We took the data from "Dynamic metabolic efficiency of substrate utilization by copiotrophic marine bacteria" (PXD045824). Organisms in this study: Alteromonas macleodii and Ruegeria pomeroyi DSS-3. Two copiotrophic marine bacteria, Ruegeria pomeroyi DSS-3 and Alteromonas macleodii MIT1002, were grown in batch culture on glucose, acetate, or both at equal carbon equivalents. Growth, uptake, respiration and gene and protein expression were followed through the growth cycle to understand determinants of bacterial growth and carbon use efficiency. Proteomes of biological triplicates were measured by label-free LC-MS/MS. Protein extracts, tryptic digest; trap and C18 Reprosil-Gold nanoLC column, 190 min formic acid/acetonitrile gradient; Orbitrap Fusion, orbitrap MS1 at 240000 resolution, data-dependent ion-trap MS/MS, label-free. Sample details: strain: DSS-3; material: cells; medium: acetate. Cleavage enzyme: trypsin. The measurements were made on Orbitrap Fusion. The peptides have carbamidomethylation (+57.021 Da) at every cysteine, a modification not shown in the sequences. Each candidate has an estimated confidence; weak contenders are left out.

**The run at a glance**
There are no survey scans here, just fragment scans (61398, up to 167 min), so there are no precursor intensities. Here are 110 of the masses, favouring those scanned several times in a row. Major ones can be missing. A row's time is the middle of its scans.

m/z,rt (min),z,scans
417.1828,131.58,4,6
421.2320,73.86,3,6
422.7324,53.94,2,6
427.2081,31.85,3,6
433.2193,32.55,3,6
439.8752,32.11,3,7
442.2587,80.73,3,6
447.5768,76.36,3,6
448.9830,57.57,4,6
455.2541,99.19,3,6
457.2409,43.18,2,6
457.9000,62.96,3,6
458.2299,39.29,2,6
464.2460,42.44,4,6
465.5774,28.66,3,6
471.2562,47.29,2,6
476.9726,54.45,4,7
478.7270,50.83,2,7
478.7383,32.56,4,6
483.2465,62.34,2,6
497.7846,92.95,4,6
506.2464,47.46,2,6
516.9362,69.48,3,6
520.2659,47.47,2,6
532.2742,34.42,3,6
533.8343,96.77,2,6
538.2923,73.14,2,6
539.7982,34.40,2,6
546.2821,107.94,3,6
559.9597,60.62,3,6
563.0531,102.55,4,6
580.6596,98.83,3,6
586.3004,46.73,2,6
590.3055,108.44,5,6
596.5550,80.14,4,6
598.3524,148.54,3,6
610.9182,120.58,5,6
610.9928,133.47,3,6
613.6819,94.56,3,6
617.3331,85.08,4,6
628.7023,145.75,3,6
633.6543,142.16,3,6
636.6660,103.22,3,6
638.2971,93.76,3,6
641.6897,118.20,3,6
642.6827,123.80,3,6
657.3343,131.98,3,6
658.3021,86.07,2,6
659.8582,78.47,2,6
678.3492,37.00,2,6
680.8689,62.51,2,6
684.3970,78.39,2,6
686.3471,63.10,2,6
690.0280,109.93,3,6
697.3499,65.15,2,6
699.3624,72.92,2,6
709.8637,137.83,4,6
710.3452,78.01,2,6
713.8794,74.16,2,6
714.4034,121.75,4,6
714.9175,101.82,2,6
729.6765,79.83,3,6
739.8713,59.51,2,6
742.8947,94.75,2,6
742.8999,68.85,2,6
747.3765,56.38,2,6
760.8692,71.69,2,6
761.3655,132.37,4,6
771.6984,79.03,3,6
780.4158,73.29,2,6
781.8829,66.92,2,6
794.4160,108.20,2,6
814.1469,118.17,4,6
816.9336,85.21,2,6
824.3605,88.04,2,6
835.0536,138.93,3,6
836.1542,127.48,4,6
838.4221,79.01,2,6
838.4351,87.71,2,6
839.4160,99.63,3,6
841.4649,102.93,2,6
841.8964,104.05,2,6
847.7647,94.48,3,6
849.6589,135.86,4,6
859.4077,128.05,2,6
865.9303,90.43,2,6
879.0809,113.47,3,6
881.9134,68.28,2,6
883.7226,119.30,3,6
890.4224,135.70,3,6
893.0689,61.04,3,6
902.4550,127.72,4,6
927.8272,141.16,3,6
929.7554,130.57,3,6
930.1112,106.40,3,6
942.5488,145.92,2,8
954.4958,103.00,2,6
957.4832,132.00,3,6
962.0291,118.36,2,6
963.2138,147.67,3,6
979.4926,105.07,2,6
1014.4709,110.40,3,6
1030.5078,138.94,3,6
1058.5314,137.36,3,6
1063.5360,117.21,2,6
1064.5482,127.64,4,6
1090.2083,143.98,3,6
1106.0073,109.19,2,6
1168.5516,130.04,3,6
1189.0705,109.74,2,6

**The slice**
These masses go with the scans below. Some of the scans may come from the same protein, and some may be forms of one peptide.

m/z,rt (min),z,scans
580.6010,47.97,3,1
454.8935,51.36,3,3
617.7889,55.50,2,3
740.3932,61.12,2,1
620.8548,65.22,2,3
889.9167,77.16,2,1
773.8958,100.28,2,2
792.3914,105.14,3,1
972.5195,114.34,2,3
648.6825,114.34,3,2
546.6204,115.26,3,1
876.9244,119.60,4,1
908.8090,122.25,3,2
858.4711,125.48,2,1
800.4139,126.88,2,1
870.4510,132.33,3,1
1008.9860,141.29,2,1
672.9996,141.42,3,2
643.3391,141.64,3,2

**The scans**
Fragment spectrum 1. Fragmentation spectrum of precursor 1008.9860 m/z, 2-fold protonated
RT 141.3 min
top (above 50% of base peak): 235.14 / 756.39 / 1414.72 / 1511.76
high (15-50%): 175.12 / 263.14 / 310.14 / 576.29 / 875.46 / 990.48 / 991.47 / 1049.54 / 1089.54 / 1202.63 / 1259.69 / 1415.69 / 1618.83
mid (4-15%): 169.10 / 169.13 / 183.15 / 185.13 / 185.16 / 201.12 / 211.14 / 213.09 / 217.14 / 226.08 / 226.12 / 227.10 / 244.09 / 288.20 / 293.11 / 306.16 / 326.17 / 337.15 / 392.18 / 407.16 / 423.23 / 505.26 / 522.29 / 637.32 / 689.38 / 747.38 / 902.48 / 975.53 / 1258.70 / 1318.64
Leading candidate: VYENPPDLVDWLAAQMR
Certainty: high
Labelled peaks: y1 175.12, int. LA 185.13, int. PD 213.09, int. EN-18 226.08, a2 235.14, int. EN 244.09, b2 263.14, int. YE 293.11, y2 306.16, int. PPD 310.14, int. PDL 326.17, b3 392.18, int. YEN 407.16, y4 505.26, int. PPDLV 522.29, y5 576.29, int. PPDLVD 637.32, y6 689.38, y13-18^2 747.38, y13^2 756.39, y7 875.46, y8 990.48, y9 1089.54, y10 1202.63, y12 1414.72, y13 1511.76

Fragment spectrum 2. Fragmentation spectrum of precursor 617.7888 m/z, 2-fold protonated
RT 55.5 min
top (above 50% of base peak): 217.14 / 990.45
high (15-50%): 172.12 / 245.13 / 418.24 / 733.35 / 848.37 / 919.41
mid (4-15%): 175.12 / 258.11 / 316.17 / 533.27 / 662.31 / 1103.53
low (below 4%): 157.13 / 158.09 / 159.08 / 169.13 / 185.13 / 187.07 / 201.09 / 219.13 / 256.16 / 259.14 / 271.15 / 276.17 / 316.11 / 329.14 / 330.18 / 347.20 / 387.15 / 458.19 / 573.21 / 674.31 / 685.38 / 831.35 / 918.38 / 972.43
Leading candidate: MIAADAEDAATR
Certainty: very high
Labelled peaks: int. IA-28 157.13, y1-17 158.09, int. AD-28 159.08, y1 175.12, int. IA 185.13, int. AD 187.07, int. AE 201.09, a2 217.14, b2 245.13, int. IAA 256.16, int. AAD 258.11, y2-17 259.14, y2 276.17, int. DAE 316.11, b3 316.17, int. AADA 329.14, y3-17 330.18, y3 347.20, int. ADAE 387.15, y4 418.24, y5 533.27, y6 662.31, y7 733.35, y8-17 831.35, y8 848.37, y9 919.41, y10-18 972.43, y10 990.45, y11 1103.53

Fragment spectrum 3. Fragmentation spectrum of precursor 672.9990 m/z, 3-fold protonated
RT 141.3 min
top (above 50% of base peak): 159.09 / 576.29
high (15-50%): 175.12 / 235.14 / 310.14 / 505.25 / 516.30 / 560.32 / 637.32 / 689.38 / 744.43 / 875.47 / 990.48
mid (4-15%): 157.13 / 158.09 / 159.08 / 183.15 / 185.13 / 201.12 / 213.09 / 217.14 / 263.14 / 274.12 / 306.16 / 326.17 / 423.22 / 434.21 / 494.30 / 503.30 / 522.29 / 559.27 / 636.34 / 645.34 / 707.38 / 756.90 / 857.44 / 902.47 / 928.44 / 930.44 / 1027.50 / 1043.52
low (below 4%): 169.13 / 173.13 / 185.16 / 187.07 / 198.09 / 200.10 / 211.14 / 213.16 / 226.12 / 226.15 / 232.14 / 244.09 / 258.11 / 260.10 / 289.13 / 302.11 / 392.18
The same neutral mass as scan 1, in a different charge state and at about the same time. Shared peaks include that scan's b3, y1, y2, y4, y5, y6, y7 and y8.
Leading candidate: VYENPPDLVDWLAAQMR
Certainty: very high
Labelled peaks: int. LA-28 157.13, y1-17 158.09, imm(W) 159.09, y1 175.12, int. LA 185.13, int. LV-28 185.16, int. AQ 200.10, int. PD 213.09, int. LV 213.16, a2 235.14, int. EN 244.09, b2 263.14, int. DW-28 274.12, y2-17 289.13, int. DW 302.11, y2 306.16, int. PPD 310.14, int. PDL 326.17, b3 392.18, int. PPDL 423.22, y3 434.21, y4 505.25, int. PPDLV 522.29, y5-17 559.27, y5 576.29, int. PPDLVD 637.32, y6 689.38, y7 875.47, b8 928.44, y8 990.48, b9 1027.50

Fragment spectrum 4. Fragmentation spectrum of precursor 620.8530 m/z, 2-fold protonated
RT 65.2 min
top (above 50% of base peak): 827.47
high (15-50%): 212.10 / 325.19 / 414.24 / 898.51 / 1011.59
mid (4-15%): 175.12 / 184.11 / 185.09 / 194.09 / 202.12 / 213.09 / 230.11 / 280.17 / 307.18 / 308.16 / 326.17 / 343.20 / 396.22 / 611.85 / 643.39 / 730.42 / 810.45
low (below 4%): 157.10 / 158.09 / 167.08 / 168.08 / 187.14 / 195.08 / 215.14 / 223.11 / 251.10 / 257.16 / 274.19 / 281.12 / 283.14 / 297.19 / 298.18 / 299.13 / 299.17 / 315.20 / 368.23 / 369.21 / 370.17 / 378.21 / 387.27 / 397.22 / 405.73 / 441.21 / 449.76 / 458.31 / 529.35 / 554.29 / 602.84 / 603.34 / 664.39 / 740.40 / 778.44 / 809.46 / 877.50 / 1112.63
Leading candidate: QTLAPSNAALVR
Certainty: very high
Labelled peaks: int. PS-28 157.10, y1-17 158.09, int. PS-18 167.08, y1 175.12, int. PS 185.09, int. TL-28 187.14, a2 202.12, b2-18 212.10, b2-17 213.09, int. TL 215.14, b2 230.11, y2-17 257.16, y2 274.19, int. PSN-18 281.12, int. PSN 299.13, a3 315.20, b3-18 325.19, b3-17 326.17, b3 343.20, int. LAPS 369.21, int. APSN 370.17, y3 387.27, b4-18 396.22, y8-17^2 405.73, int. PSNAA 441.21, y9^2 449.76, y4 458.31, int. PSNAAL 554.29, p-18^2 611.85, y6 643.39, y7 730.42, y8-18 809.46, y8-17 810.45, y8 827.47, y9 898.51, y10 1011.59, y11 1112.63

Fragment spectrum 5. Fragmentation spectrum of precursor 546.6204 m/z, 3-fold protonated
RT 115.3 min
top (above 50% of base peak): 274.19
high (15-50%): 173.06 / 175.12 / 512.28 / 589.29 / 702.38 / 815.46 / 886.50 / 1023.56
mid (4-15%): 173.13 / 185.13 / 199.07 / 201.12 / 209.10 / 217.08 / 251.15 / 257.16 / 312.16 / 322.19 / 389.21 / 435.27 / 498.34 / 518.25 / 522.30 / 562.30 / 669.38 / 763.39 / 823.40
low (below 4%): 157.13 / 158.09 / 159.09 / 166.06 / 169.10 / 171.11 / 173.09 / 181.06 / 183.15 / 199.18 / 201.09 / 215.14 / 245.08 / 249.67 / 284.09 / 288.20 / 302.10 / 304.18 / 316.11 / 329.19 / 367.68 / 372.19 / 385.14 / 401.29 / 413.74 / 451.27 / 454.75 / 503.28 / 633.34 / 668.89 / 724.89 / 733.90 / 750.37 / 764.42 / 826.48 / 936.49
Leading candidate: GDESLIHALLAEDVR
Certainty: very high
Labelled peaks: int. AL-28 157.13, y1-17 158.09, b2 173.06, int. AE-28 173.09, int. SL-28 173.13, y1 175.12, int. AL 185.13, int. ES-18 199.07, int. AE 201.09, int. SL 201.12, int. HA 209.10, int. ES 217.08, int. DE 245.08, int. IH 251.15, y2-17 257.16, y2 274.19, b3-18 284.09, b3 302.10, int. AED 316.11, int. IHA 322.19, b7-18^2 367.68, y3-17 372.19, y3 389.21, int. LIHA 435.27, int. SLIH 451.27, y9-18^2 503.28, y9^2 512.28, y4 518.25, y5 589.29, y6 702.38, y13-17^2 724.89, y7 815.46, b8 823.40, y8 886.50, y9 1023.56

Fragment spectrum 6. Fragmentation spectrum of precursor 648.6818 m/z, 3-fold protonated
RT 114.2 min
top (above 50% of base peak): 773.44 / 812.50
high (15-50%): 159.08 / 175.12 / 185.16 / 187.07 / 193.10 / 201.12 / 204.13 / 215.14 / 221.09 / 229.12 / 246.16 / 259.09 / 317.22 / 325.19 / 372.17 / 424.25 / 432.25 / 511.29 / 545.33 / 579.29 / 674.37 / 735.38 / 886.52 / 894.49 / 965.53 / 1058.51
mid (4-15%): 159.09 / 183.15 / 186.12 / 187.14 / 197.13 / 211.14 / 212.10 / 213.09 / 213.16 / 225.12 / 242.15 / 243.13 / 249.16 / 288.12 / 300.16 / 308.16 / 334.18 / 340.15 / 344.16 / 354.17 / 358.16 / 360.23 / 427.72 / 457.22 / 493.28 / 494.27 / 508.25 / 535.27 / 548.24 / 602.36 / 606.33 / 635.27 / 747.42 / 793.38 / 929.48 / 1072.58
Leading candidate: NPIVSPYTGEIVELDLGK
Certainty: very high
Labelled peaks: y2-18 186.12, y2 204.13, b2 212.10, int. TGE 288.12, int. GEI 300.16, b3-17 308.16, y3 317.22, b3 325.19, int. ELD-18 340.15, int. ELD 358.16, b4 424.25, y4 432.25, b5-18 493.28, b5 511.29, y5 545.33, int. PYTGE 548.24, y6 674.37, y7 773.44, y8 886.52, b9 929.48, b10 1058.51, y10 1072.58

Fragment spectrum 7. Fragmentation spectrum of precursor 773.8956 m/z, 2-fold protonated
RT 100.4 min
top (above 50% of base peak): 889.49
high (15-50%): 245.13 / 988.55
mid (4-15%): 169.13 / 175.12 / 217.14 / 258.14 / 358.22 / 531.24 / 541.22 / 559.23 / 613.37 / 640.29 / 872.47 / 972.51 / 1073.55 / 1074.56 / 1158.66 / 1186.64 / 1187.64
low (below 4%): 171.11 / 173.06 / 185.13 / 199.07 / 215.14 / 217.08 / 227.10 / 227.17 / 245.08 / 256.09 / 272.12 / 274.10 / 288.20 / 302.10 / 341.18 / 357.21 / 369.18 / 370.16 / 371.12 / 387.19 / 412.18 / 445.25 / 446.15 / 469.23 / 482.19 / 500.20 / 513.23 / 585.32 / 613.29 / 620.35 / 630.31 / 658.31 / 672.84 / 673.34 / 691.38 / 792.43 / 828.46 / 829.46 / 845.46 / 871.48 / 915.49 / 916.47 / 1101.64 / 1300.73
Leading candidate: GDESGLVPTAGQFLR
Certainty: very high
Labelled peaks: int. GL 171.11, b2 173.06, y1 175.12, int. ES-18 199.07, int. ES 217.08, int. DE 245.08, int. SGL 258.14, a3 274.10, y2 288.20, b3 302.10, int. SGLV 357.21, b4-18 371.12, int. ESGL 387.19, y8^2 445.25, b5 446.15, a6 531.24, b6-18 541.22, b6 559.23, y5 620.35, a7 630.31, b7-18 640.29, b7 658.31, y6 691.38, y7 792.43, y8-18 871.48, y8 889.49, y9 988.55, y10 1101.64, y11 1158.66
Likely co-fragmented peptide: LMLLTGSSQPEVLR (2+), giving b2 245.13, b3 358.22, y5 613.37, y7 828.46, y8 915.49, y9 972.51, y10 1073.55, y11 1186.64

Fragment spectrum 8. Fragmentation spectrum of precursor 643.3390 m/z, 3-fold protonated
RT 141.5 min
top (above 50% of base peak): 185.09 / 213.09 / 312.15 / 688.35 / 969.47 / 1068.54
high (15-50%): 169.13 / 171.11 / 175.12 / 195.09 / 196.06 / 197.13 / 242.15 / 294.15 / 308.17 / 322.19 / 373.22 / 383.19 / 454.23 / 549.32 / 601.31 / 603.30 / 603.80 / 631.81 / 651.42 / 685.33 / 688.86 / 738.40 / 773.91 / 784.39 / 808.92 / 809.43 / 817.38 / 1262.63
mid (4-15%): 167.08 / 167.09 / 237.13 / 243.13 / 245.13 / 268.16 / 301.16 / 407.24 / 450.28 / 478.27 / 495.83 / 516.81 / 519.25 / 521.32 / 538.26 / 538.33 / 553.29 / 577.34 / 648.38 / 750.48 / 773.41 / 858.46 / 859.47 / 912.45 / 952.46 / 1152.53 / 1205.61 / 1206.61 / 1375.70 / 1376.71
Leading candidate: DPVAAVLGHVGQVFSEFR
Certainty: very high
Labelled peaks: int. GH-28 167.09, int. PV-28 169.13, int. VA 171.11, y1 175.12, a2 185.09, int. GH 195.09, int. PV 197.13, b2 213.09, int. HV 237.13, int. VAA 242.15, int. PVA 268.16, b3-18 294.15, int. LGH 308.17, b3 312.15, y2 322.19, b4 383.19, int. VLGH 407.24, b5 454.23, y4 538.26, b6 553.29, y10^2 603.30, y10^2 13C 603.80, y11^2 631.81, y5 685.33, y14^2 773.41, y6 784.39, y15^2 808.92, y15^2 13C 809.43, y16^2 858.46, y7 912.45, y8-17 952.46, y8 969.47, y9 1068.54, y10 1205.61, y10 13C 1206.61, y11 1262.63, y12 1375.70, y12 13C 1376.71

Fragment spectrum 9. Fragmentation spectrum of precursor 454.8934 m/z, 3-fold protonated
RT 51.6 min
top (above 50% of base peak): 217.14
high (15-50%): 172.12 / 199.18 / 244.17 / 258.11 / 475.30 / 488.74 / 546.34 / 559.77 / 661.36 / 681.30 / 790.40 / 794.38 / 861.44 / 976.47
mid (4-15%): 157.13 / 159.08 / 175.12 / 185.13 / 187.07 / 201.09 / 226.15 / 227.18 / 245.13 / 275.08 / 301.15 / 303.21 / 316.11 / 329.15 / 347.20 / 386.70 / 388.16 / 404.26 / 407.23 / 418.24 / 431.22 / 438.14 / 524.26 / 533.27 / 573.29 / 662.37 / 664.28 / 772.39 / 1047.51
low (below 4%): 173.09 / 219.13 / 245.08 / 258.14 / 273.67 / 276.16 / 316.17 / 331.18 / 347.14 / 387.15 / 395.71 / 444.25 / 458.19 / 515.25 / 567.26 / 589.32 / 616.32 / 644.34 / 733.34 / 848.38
Compared with scan 2, this peptide measures about 128.10 Da heavier. The peaks in common include scan 2's b2 and b3. Moved by the same mass: that scan's y1 to 303.21 (y2 here), y2 to 404.26 (y3 here), y3 to 475.30 (y4 here), y4 to 546.34 (y5 here), y5 to 661.36 (y6 here).
Leading candidate: MIAADAEDAATRK
Certainty: very high
Labelled peaks: int. IA-28 157.13, int. AD-28 159.08, int. AT 173.09, int. IA 185.13, int. AD 187.07, int. AE 201.09, a2 217.14, int. ED 245.08, b2 245.13, int. AAD 258.11, y5^2 273.67, y2 303.21, int. DAE 316.11, b3 316.17, int. AADA 329.15, y6^2 331.18, y7-18^2 386.70, int. ADAE 387.15, y7^2 395.71, y3 404.26, y8^2 431.22, y4 475.30, y9^2 488.74, y10-18^2 515.25, y10^2 524.26, y5 546.34, y11^2 559.77, y12^2 616.32, y6-17 644.34, y6 661.36, y7-18 772.39, y7 790.40, y8 861.44, y9 976.47, y10 1047.51

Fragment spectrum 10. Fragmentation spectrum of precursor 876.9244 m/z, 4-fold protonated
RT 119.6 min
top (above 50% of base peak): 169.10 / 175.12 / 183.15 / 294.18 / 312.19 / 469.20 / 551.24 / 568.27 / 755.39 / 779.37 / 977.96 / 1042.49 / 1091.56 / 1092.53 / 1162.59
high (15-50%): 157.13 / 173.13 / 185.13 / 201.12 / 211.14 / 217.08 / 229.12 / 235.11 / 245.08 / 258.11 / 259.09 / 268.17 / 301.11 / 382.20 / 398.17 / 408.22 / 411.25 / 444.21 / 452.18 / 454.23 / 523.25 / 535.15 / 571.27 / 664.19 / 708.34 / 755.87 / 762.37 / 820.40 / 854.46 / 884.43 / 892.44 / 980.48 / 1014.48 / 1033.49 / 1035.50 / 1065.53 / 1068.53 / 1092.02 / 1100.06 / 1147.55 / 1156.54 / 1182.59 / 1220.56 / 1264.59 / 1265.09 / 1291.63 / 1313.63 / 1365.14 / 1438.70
Leading candidate: ADNPAVPITVSEQVESTQEAFEAGAAIAHCHVR
Certainty: very high
Labelled peaks: int. AI-28 157.13, int. PA 169.10, int. TV-28 173.13, y1 175.12, int. PI-28 183.15, int. AI 185.13, int. TV 201.12, int. PI 211.14, int. SE 217.08, int. VE 229.12, int. EQ 258.11, int. PAV 268.17, int. PIT-18 294.18, b3 301.11, int. PIT 312.19, b4 398.17, int. VSEQ 444.21, b5-17 452.18, b5 469.20, b6-17 551.24, b6 568.27, y4 571.27, y5 708.34, y6 779.37, y18^2 977.96, y19-18^2 1033.49, y19^2 1042.49, y10 1091.56, y20^2 1092.02, y21-17^2 1147.55, y11 1162.59, y22^2 1220.56, y12 1291.63, y24^2 1313.63, y13 1438.70

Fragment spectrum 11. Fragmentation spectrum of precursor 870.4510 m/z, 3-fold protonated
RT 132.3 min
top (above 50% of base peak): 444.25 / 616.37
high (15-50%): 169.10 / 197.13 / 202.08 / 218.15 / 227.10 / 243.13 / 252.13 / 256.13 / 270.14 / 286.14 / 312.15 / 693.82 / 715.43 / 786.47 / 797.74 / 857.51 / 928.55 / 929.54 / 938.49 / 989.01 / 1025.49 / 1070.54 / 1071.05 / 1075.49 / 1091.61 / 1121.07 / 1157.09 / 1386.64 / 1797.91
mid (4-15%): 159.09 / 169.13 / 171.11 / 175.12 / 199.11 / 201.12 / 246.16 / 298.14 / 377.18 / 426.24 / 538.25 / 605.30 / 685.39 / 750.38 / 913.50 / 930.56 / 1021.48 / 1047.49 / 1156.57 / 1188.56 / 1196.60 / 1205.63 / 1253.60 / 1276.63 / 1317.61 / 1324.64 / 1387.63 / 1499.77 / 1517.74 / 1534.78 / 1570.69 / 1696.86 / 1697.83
Leading candidate: MRPITDMTELESLYAAAVPASLTK picked at isotope +1
Certainty: high
Labelled peaks: int. PAS 256.13, int. YAAA 377.18, b9^2 538.25, y6 616.37, b12-18^2 693.82, y7 715.43, b13-18^2 750.38, y8 786.47, y9 857.51, y10 928.55, a9 1047.49, b9 1075.49, y11 1091.61, b10 1188.56, b11 1317.61, b12-18 1386.64, b12-17 1387.63, b13 1517.74

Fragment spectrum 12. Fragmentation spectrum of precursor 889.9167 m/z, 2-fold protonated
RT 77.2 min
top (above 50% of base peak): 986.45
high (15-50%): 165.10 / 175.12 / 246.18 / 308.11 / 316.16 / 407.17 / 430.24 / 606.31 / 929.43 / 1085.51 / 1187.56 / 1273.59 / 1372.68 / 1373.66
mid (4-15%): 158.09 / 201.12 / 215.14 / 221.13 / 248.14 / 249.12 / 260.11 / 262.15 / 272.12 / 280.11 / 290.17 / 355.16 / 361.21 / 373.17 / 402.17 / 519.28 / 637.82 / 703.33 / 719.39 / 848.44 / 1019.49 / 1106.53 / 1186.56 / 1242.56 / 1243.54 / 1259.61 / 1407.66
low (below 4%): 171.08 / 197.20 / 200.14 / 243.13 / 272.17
Leading candidate: FCVVSTVGPEGTDASPR
Certainty: high
Labelled peaks: y1-17 158.09, y1 175.12, int. TV 201.12, int. CV 260.11, y2 272.17, a2 280.11, b2 308.11, b3 407.17, y4 430.24, y7 703.33, y9 929.43, y10 986.45, y11 1085.51, y12 1186.56, y12 13C 1187.56, y13 1273.59, y14 1372.68

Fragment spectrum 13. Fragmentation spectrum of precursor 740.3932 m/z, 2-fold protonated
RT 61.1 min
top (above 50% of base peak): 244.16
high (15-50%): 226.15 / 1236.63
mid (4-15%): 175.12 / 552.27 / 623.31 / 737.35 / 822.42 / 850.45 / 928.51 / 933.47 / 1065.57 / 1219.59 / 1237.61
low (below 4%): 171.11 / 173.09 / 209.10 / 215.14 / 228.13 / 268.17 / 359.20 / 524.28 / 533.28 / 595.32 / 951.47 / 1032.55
Leading candidate: ATLEHANLTVADPK
Certainty: very high
Labelled peaks: int. VA 171.11, b2 173.09, int. HA 209.10, int. TL 215.14, y2-18 226.15, int. NL 228.13, y2 244.16, b3-18 268.17, y3 359.20, y10-18^2 524.28, y10^2 533.28, b5 552.27, a6 595.32, b6 623.31, b7 737.35, b8 850.45, y9 928.51, b9-18 933.47, b9 951.47, b10-18 1032.55, y10 1065.57, b12-17 1219.59, b12 1236.63

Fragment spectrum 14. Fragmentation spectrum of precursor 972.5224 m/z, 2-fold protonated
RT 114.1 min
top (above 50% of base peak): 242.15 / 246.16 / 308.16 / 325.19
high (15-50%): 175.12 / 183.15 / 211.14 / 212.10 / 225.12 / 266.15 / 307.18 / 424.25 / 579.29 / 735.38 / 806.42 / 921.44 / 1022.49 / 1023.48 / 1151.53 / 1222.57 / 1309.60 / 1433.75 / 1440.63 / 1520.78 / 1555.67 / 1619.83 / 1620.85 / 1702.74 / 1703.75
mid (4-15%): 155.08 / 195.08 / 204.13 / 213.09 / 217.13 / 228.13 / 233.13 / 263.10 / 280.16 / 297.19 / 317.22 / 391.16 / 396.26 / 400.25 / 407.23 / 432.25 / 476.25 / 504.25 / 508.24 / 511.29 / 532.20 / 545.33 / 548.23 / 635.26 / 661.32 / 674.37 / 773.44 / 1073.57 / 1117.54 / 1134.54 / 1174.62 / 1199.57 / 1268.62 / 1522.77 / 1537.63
Same neutral mass as scan 6, in a different charge state and at about the same time. Recurring here: scan 6's b4, b5, y2, y3, y4, y5, y6 and y7.
Leading candidate: NPIVSPYTGEIVELDLGK
Certainty: very high
Labelled peaks: b2-17 195.08, y2 204.13, b2 212.10, a3 297.19, b3-18 307.18, b3-17 308.16, y3 317.22, b3 325.19, a4 396.26, b4-17 407.23, b4 424.25, y4 432.25, b5 511.29, y5 545.33, int. PYTGE 548.23, int. PYTGEI 661.32, y6 674.37, y7 773.44, y13 1433.75, y14 1520.78
Likely co-fragmented peptide: LQFDMSAETDAGVAFDAR (2+), giving y1 175.12, b2 242.15, y2 246.16, b4 504.25, y5 579.29, y7 735.38, y8 806.42, y9 921.44, y10 1022.49, y11 1151.53, y12 1222.57, y13 1309.60, y14 1440.63, y15 1555.67, y16 1702.74

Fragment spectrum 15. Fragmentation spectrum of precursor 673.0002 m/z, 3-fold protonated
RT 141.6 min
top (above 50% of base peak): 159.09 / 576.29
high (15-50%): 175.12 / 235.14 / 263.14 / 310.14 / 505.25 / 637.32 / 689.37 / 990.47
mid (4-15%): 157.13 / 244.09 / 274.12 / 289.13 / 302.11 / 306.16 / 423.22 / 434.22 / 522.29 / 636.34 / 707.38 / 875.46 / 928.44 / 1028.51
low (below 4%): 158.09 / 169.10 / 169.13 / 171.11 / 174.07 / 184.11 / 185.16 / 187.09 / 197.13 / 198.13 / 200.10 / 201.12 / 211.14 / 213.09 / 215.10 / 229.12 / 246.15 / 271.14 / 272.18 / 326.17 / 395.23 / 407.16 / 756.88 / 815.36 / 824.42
Same precursor as scan 3 and at about the same time. The peaks in common include that scan's b8, y1, y2, y3, y4, y5, y6 and y7.
Leading candidate: VYENPPDLVDWLAAQMR
Certainty: very high
Labelled peaks: y1-17 158.09, imm(W) 159.09, y1 175.12, int. AQ 200.10, int. DL-28 201.12, int. PD 213.09, int. VD 215.10, int. DL 229.12, a2 235.14, int. EN 244.09, b2 263.14, int. AAQ 271.14, int. DW-28 274.12, y2-17 289.13, int. DW 302.11, y2 306.16, int. PPD 310.14, int. PDL 326.17, int. PPDL 423.22, y3 434.22, y4 505.25, int. PPDLV 522.29, y5 576.29, int. PPDLVD 637.32, y6 689.37, b7 815.36, y7 875.46, b8 928.44

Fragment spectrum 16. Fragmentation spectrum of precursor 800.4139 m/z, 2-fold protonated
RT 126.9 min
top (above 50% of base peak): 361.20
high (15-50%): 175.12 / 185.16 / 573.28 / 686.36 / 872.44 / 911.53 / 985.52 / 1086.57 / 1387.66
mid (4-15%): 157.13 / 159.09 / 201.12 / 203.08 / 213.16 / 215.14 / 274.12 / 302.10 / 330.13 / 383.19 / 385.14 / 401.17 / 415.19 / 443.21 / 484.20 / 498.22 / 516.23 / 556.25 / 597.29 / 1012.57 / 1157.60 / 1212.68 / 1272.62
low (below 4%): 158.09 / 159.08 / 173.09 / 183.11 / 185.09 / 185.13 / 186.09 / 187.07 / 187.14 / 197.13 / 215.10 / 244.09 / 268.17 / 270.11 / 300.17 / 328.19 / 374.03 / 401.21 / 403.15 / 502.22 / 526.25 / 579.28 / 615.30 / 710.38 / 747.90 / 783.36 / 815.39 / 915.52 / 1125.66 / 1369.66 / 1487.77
Leading candidate: IVDDATLWLPDWR
Certainty: very high
Labelled peaks: y1-17 158.09, int. DA-28 159.08, imm(W) 159.09, int. AT 173.09, y1 175.12, a2 185.16, int. DA 187.07, int. TL-28 187.14, int. TL-18 197.13, b2 213.16, int. VD 215.10, int. TL 215.14, int. LW 300.17, int. DDA 302.10, b3 328.19, int. VDD 330.13, y2 361.20, int. VDDA 401.17, int. DDAT 403.15, b4 443.21, y4-17 556.25, y4 573.28, b6-18 597.29, b6 615.30, y5 686.36, y6 872.44, y7 985.52, y8 1086.57, y9 1157.60, y11-18 1369.66, y11 1387.66
Likely co-fragmented peptide: MAALSITPGDLIAAVR (2+), giving b2 203.08, b3 274.12, y9 911.53, y10 1012.57, y11 1125.66

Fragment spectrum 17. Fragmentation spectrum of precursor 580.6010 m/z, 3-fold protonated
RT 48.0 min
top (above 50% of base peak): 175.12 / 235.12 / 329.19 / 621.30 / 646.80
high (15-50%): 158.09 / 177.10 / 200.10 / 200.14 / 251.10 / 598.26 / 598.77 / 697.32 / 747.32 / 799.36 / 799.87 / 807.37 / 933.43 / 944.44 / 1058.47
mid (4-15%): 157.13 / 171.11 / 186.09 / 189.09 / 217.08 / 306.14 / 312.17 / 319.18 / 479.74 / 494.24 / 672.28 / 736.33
Leading candidate: AAGFTPHNHADYEPGR
Certainty: very high
Labelled peaks: y1-17 158.09, y1 175.12, b3 200.10, int. PH 235.12, int. GFT 306.14, y3-17 312.17, y3 329.19, y10^2 598.26, y10^2 13C 598.77, y5 621.30, y11^2 646.80, y12^2 697.32, y6 736.33, y14^2 799.36, y14^2 13C 799.87, y7 807.37, b9 933.43, y8 944.44, y9 1058.47

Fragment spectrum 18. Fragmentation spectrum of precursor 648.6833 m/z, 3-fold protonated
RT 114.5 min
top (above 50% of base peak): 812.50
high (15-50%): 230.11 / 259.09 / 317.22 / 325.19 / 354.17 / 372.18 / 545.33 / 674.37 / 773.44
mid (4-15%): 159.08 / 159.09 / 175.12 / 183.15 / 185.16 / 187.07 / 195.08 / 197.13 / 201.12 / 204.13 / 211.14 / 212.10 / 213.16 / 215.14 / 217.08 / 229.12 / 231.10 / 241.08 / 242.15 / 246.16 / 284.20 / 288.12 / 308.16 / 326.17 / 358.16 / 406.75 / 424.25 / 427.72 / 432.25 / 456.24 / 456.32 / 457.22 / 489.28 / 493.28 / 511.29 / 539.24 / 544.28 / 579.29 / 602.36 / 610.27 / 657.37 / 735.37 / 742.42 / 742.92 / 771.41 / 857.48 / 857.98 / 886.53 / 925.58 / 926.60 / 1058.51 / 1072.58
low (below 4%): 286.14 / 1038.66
Same neutral mass as scan 14, at another charge and at about the same time. The peaks in common include scan 14's b4, b5, y2, y3, y4, y5, y6 and y7.
Leading candidate: NPIVSPYTGEIVELDLGK
Certainty: very high
Labelled peaks: b2-17 195.08, y2 204.13, b2 212.10, int. DLG 286.14, int. TGE 288.12, b3-17 308.16, y3 317.22, b3 325.19, int. ELD 358.16, b4 424.25, y4 432.25, b5-18 493.28, b5 511.29, y5 545.33, y6 674.37, b7 771.41, y7 773.44, y8 886.53, b10 1058.51, y10 1072.58

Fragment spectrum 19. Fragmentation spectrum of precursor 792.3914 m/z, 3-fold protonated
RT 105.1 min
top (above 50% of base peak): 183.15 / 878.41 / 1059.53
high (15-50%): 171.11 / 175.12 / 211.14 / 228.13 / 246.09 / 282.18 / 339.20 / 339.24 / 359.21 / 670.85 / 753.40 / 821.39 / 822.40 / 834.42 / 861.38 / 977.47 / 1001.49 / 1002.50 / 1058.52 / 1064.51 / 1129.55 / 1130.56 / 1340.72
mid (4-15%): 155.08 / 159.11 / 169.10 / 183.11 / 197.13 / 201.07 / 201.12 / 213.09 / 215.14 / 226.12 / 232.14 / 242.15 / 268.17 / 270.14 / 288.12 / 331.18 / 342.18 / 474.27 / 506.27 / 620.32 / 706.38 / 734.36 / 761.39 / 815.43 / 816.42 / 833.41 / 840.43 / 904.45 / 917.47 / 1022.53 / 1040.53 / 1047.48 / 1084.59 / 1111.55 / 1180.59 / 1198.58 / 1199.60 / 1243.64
Leading candidate: GGMLPLKPDMASLSVGSNNFPSR
Certainty: high
Labelled peaks: y1 175.12, b3 246.09, int. PLK 339.24, y3-17 342.18, y3 359.21, y4 506.27, y5 620.32, y6 734.36, y7 821.39, y7 13C 822.40, y8-17 861.38, y8 878.41, y9 977.47, b10-18 1022.53, b10 1040.53, y10-17 1047.48, y10 1064.51, b11 1111.55, b12-18 1180.59, b12 1198.58

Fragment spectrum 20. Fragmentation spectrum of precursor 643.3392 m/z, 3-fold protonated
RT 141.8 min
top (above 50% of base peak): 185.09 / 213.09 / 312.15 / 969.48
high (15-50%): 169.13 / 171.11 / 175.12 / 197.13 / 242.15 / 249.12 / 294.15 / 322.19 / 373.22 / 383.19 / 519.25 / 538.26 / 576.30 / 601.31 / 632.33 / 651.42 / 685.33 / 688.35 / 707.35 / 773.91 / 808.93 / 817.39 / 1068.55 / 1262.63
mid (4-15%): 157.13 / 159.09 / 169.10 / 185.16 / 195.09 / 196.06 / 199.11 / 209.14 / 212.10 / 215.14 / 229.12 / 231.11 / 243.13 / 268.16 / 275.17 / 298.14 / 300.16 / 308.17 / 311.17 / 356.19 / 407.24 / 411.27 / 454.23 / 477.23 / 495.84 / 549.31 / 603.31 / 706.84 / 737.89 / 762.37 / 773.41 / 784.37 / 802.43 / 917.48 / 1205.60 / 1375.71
Same precursor as scan 8 and at about the same time. Recurring here: that scan's y8, y9, y10, y10^2, y11, y12, y14^2 and y15^2.
Leading candidate: DPVAAVLGHVGQVFSEFR
Certainty: very high
Labelled peaks: int. PV-28 169.13, int. VA 171.11, y1 175.12, a2 185.09, int. GH 195.09, int. PV 197.13, b2 213.09, int. VAA 242.15, int. PVA 268.16, b3-18 294.15, int. LGH 308.17, b3 312.15, y2 322.19, b4 383.19, int. VLGH 407.24, b5 454.23, y4 538.26, y10^2 603.31, y5 685.33, y12^2 688.35, y13^2 737.89, y14^2 773.41, y15^2 808.93, y8 969.48, y9 1068.55, y10 1205.60, y11 1262.63, y12 1375.71

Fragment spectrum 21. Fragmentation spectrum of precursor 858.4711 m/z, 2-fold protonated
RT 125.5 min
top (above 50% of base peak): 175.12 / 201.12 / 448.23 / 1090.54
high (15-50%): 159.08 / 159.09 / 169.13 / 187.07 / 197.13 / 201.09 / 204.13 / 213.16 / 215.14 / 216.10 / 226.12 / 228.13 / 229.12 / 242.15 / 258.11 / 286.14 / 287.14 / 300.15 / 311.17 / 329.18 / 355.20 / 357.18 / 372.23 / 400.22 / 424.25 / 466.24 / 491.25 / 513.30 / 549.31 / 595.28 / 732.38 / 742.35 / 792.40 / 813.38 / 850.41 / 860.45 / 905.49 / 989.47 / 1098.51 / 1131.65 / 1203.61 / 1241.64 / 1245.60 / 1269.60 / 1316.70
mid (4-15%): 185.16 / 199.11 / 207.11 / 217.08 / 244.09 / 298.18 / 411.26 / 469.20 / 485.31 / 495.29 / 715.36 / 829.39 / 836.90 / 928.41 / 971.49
Leading candidate: SEAPTVLLLGADGFIGR
Certainty: moderate
Labelled peaks: y1 175.12, b2 217.08, y5 549.31, y8 792.40, y9 905.49, y11 1131.65

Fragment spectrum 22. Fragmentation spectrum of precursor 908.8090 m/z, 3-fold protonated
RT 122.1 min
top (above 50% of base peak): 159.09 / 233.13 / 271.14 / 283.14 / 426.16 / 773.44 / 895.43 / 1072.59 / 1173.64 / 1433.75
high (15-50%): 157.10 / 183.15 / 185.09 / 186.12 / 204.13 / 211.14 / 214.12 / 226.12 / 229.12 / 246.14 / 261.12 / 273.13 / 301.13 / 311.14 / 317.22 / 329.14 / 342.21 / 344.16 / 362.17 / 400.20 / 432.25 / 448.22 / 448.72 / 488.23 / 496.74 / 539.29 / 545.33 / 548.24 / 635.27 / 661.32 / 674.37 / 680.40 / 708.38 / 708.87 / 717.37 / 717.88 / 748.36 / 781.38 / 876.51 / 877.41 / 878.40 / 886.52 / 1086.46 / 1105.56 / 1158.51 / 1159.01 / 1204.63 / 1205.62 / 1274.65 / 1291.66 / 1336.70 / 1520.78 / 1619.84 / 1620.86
Compared with scan 14, this peptide measures about 780.37 Da heavier. The peaks in common include scan 14's y2, y3, y4, y5, y6, y7, y13 and y14. Shifted by that mass: that scan's b3 to 1105.56 (b9 here), b4 to 1204.63 (b10 here), b5 to 1291.66 (b11 here).
Leading candidate: FYDLNKNPIVSPYTGEIVELDLGK
Certainty: very high
Labelled peaks: int. SP-28 157.10, int. PI-28 183.15, int. SP 185.09, y2-18 186.12, y2 204.13, int. PI 211.14, int. DL 229.12, int. PY-28 233.13, int. PY 261.12, a2 283.14, b2 311.14, y3 317.22, int. PYT-18 344.16, int. PYT 362.17, b3 426.16, y4 432.25, b7^2 448.22, b7^2 13C 448.72, b8-17^2 488.23, b8^2 496.74, y5 545.33, int. PYTGE 548.24, b5-18 635.27, int. PYTGEI 661.32, y6 674.37, y13-18^2 708.38, y13-17^2 708.87, y13^2 717.37, y7 773.44, b6 781.38, b7-18 877.41, b7-17 878.40, y8 886.52, b7 895.43, y10 1072.59, b9 1105.56, y11 1173.64, b10 1204.63, b11-17 1274.65, b11 1291.66, y12 1336.70, y13 1433.75, y14 1520.78, y15 1619.84

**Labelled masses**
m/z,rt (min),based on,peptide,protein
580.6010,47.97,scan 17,AAGFTPHNHADYEPGR,Glyoxalase family protein (Q5LXA3)
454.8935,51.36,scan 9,MIAADAEDAATRK,TIGR02300 family protein (Q5LME0)
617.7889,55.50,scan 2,MIAADAEDAATR,TIGR02300 family protein (Q5LME0)
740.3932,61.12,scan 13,ATLEHANLTVADPK,Glyoxalase family protein (Q5LXA3)
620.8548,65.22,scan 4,QTLAPSNAALVR,3-keto-5-aminohexanoate cleavage protein (Q5LLI5)
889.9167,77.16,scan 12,FCVVSTVGPEGTDASPR,Pyridoxamine 5'-phosphate oxidase family protein (Q5LMG7)
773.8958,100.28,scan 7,GDESGLVPTAGQFLR,Pyridoxamine 5'-phosphate oxidase family protein (Q5LMG7)
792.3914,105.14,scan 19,GGMLPLKPDMASLSVGSNNFPSR,3-keto-5-aminohexanoate cleavage protein (Q5LLI5)
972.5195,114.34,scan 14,NPIVSPYTGEIVELDLGK,TIGR02300 family protein (Q5LME0)
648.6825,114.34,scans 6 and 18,NPIVSPYTGEIVELDLGK,TIGR02300 family protein (Q5LME0)
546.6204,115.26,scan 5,GDESLIHALLAEDVR,SnoaL-like domain-containing protein (Q5LN19)
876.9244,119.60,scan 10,ADNPAVPITVSEQVESTQEAFEAGAAIAHCHVR,3-keto-5-aminohexanoate cleavage protein (Q5LLI5)
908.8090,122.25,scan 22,FYDLNKNPIVSPYTGEIVELDLGK,TIGR02300 family protein (Q5LME0)
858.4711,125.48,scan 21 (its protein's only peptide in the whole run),SEAPTVLLLGADGFIGR (uncertain),"NAD(P)H-binding protein (A0A850LFH9), if the peptide is right (rests on one peptide)"
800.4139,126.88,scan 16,IVDDATLWLPDWR,Pyridoxamine 5'-phosphate oxidase family protein (Q5LMG7)
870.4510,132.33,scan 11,MRPITDMTELESLYAAAVPASLTK picked at isotope +1,Pyridoxamine 5'-phosphate oxidase family protein (Q5LMG7)
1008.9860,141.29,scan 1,VYENPPDLVDWLAAQMR,3-keto-5-aminohexanoate cleavage protein (Q5LLI5)
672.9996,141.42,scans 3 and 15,VYENPPDLVDWLAAQMR,3-keto-5-aminohexanoate cleavage protein (Q5LLI5)
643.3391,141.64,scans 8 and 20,DPVAAVLGHVGQVFSEFR,SnoaL-like domain-containing protein (Q5LN19)

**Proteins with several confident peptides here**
- Scans 1, 3, 4, 10, 15 and 19: 4 peptides of 3-keto-5-aminohexanoate cleavage protein (SPOA0042, Q5LLI5). These scans cover residues 23-55, 99-138 and 241-252 of its 283 residues.
- Scans 2, 6, 9, 14, 18 and 22: 4 peptides of TIGR02300 family protein (SPO3623, Q5LME0). These scans cover residues 19-42 and 45-57 of its 108 residues.
- Scans 5, 8 and 20: 2 peptides of SnoaL-like domain-containing protein (SPO3393, Q5LN19). These scans cover residues 15-29 and 43-60 of its 136 residues.
- Scans 7, 11, 12 and 16: 4 peptides of Pyridoxamine 5'-phosphate oxidase family protein (SPO3596, Q5LMG7). These scans cover residues 1-24, 42-58, 67-79 and 162-176 of its 200 residues.
- Scans 13 and 17: 2 peptides of Glyoxalase family protein (SPO0313, Q5LXA3). These scans cover residues 3-16 and 93-108 of its 126 residues.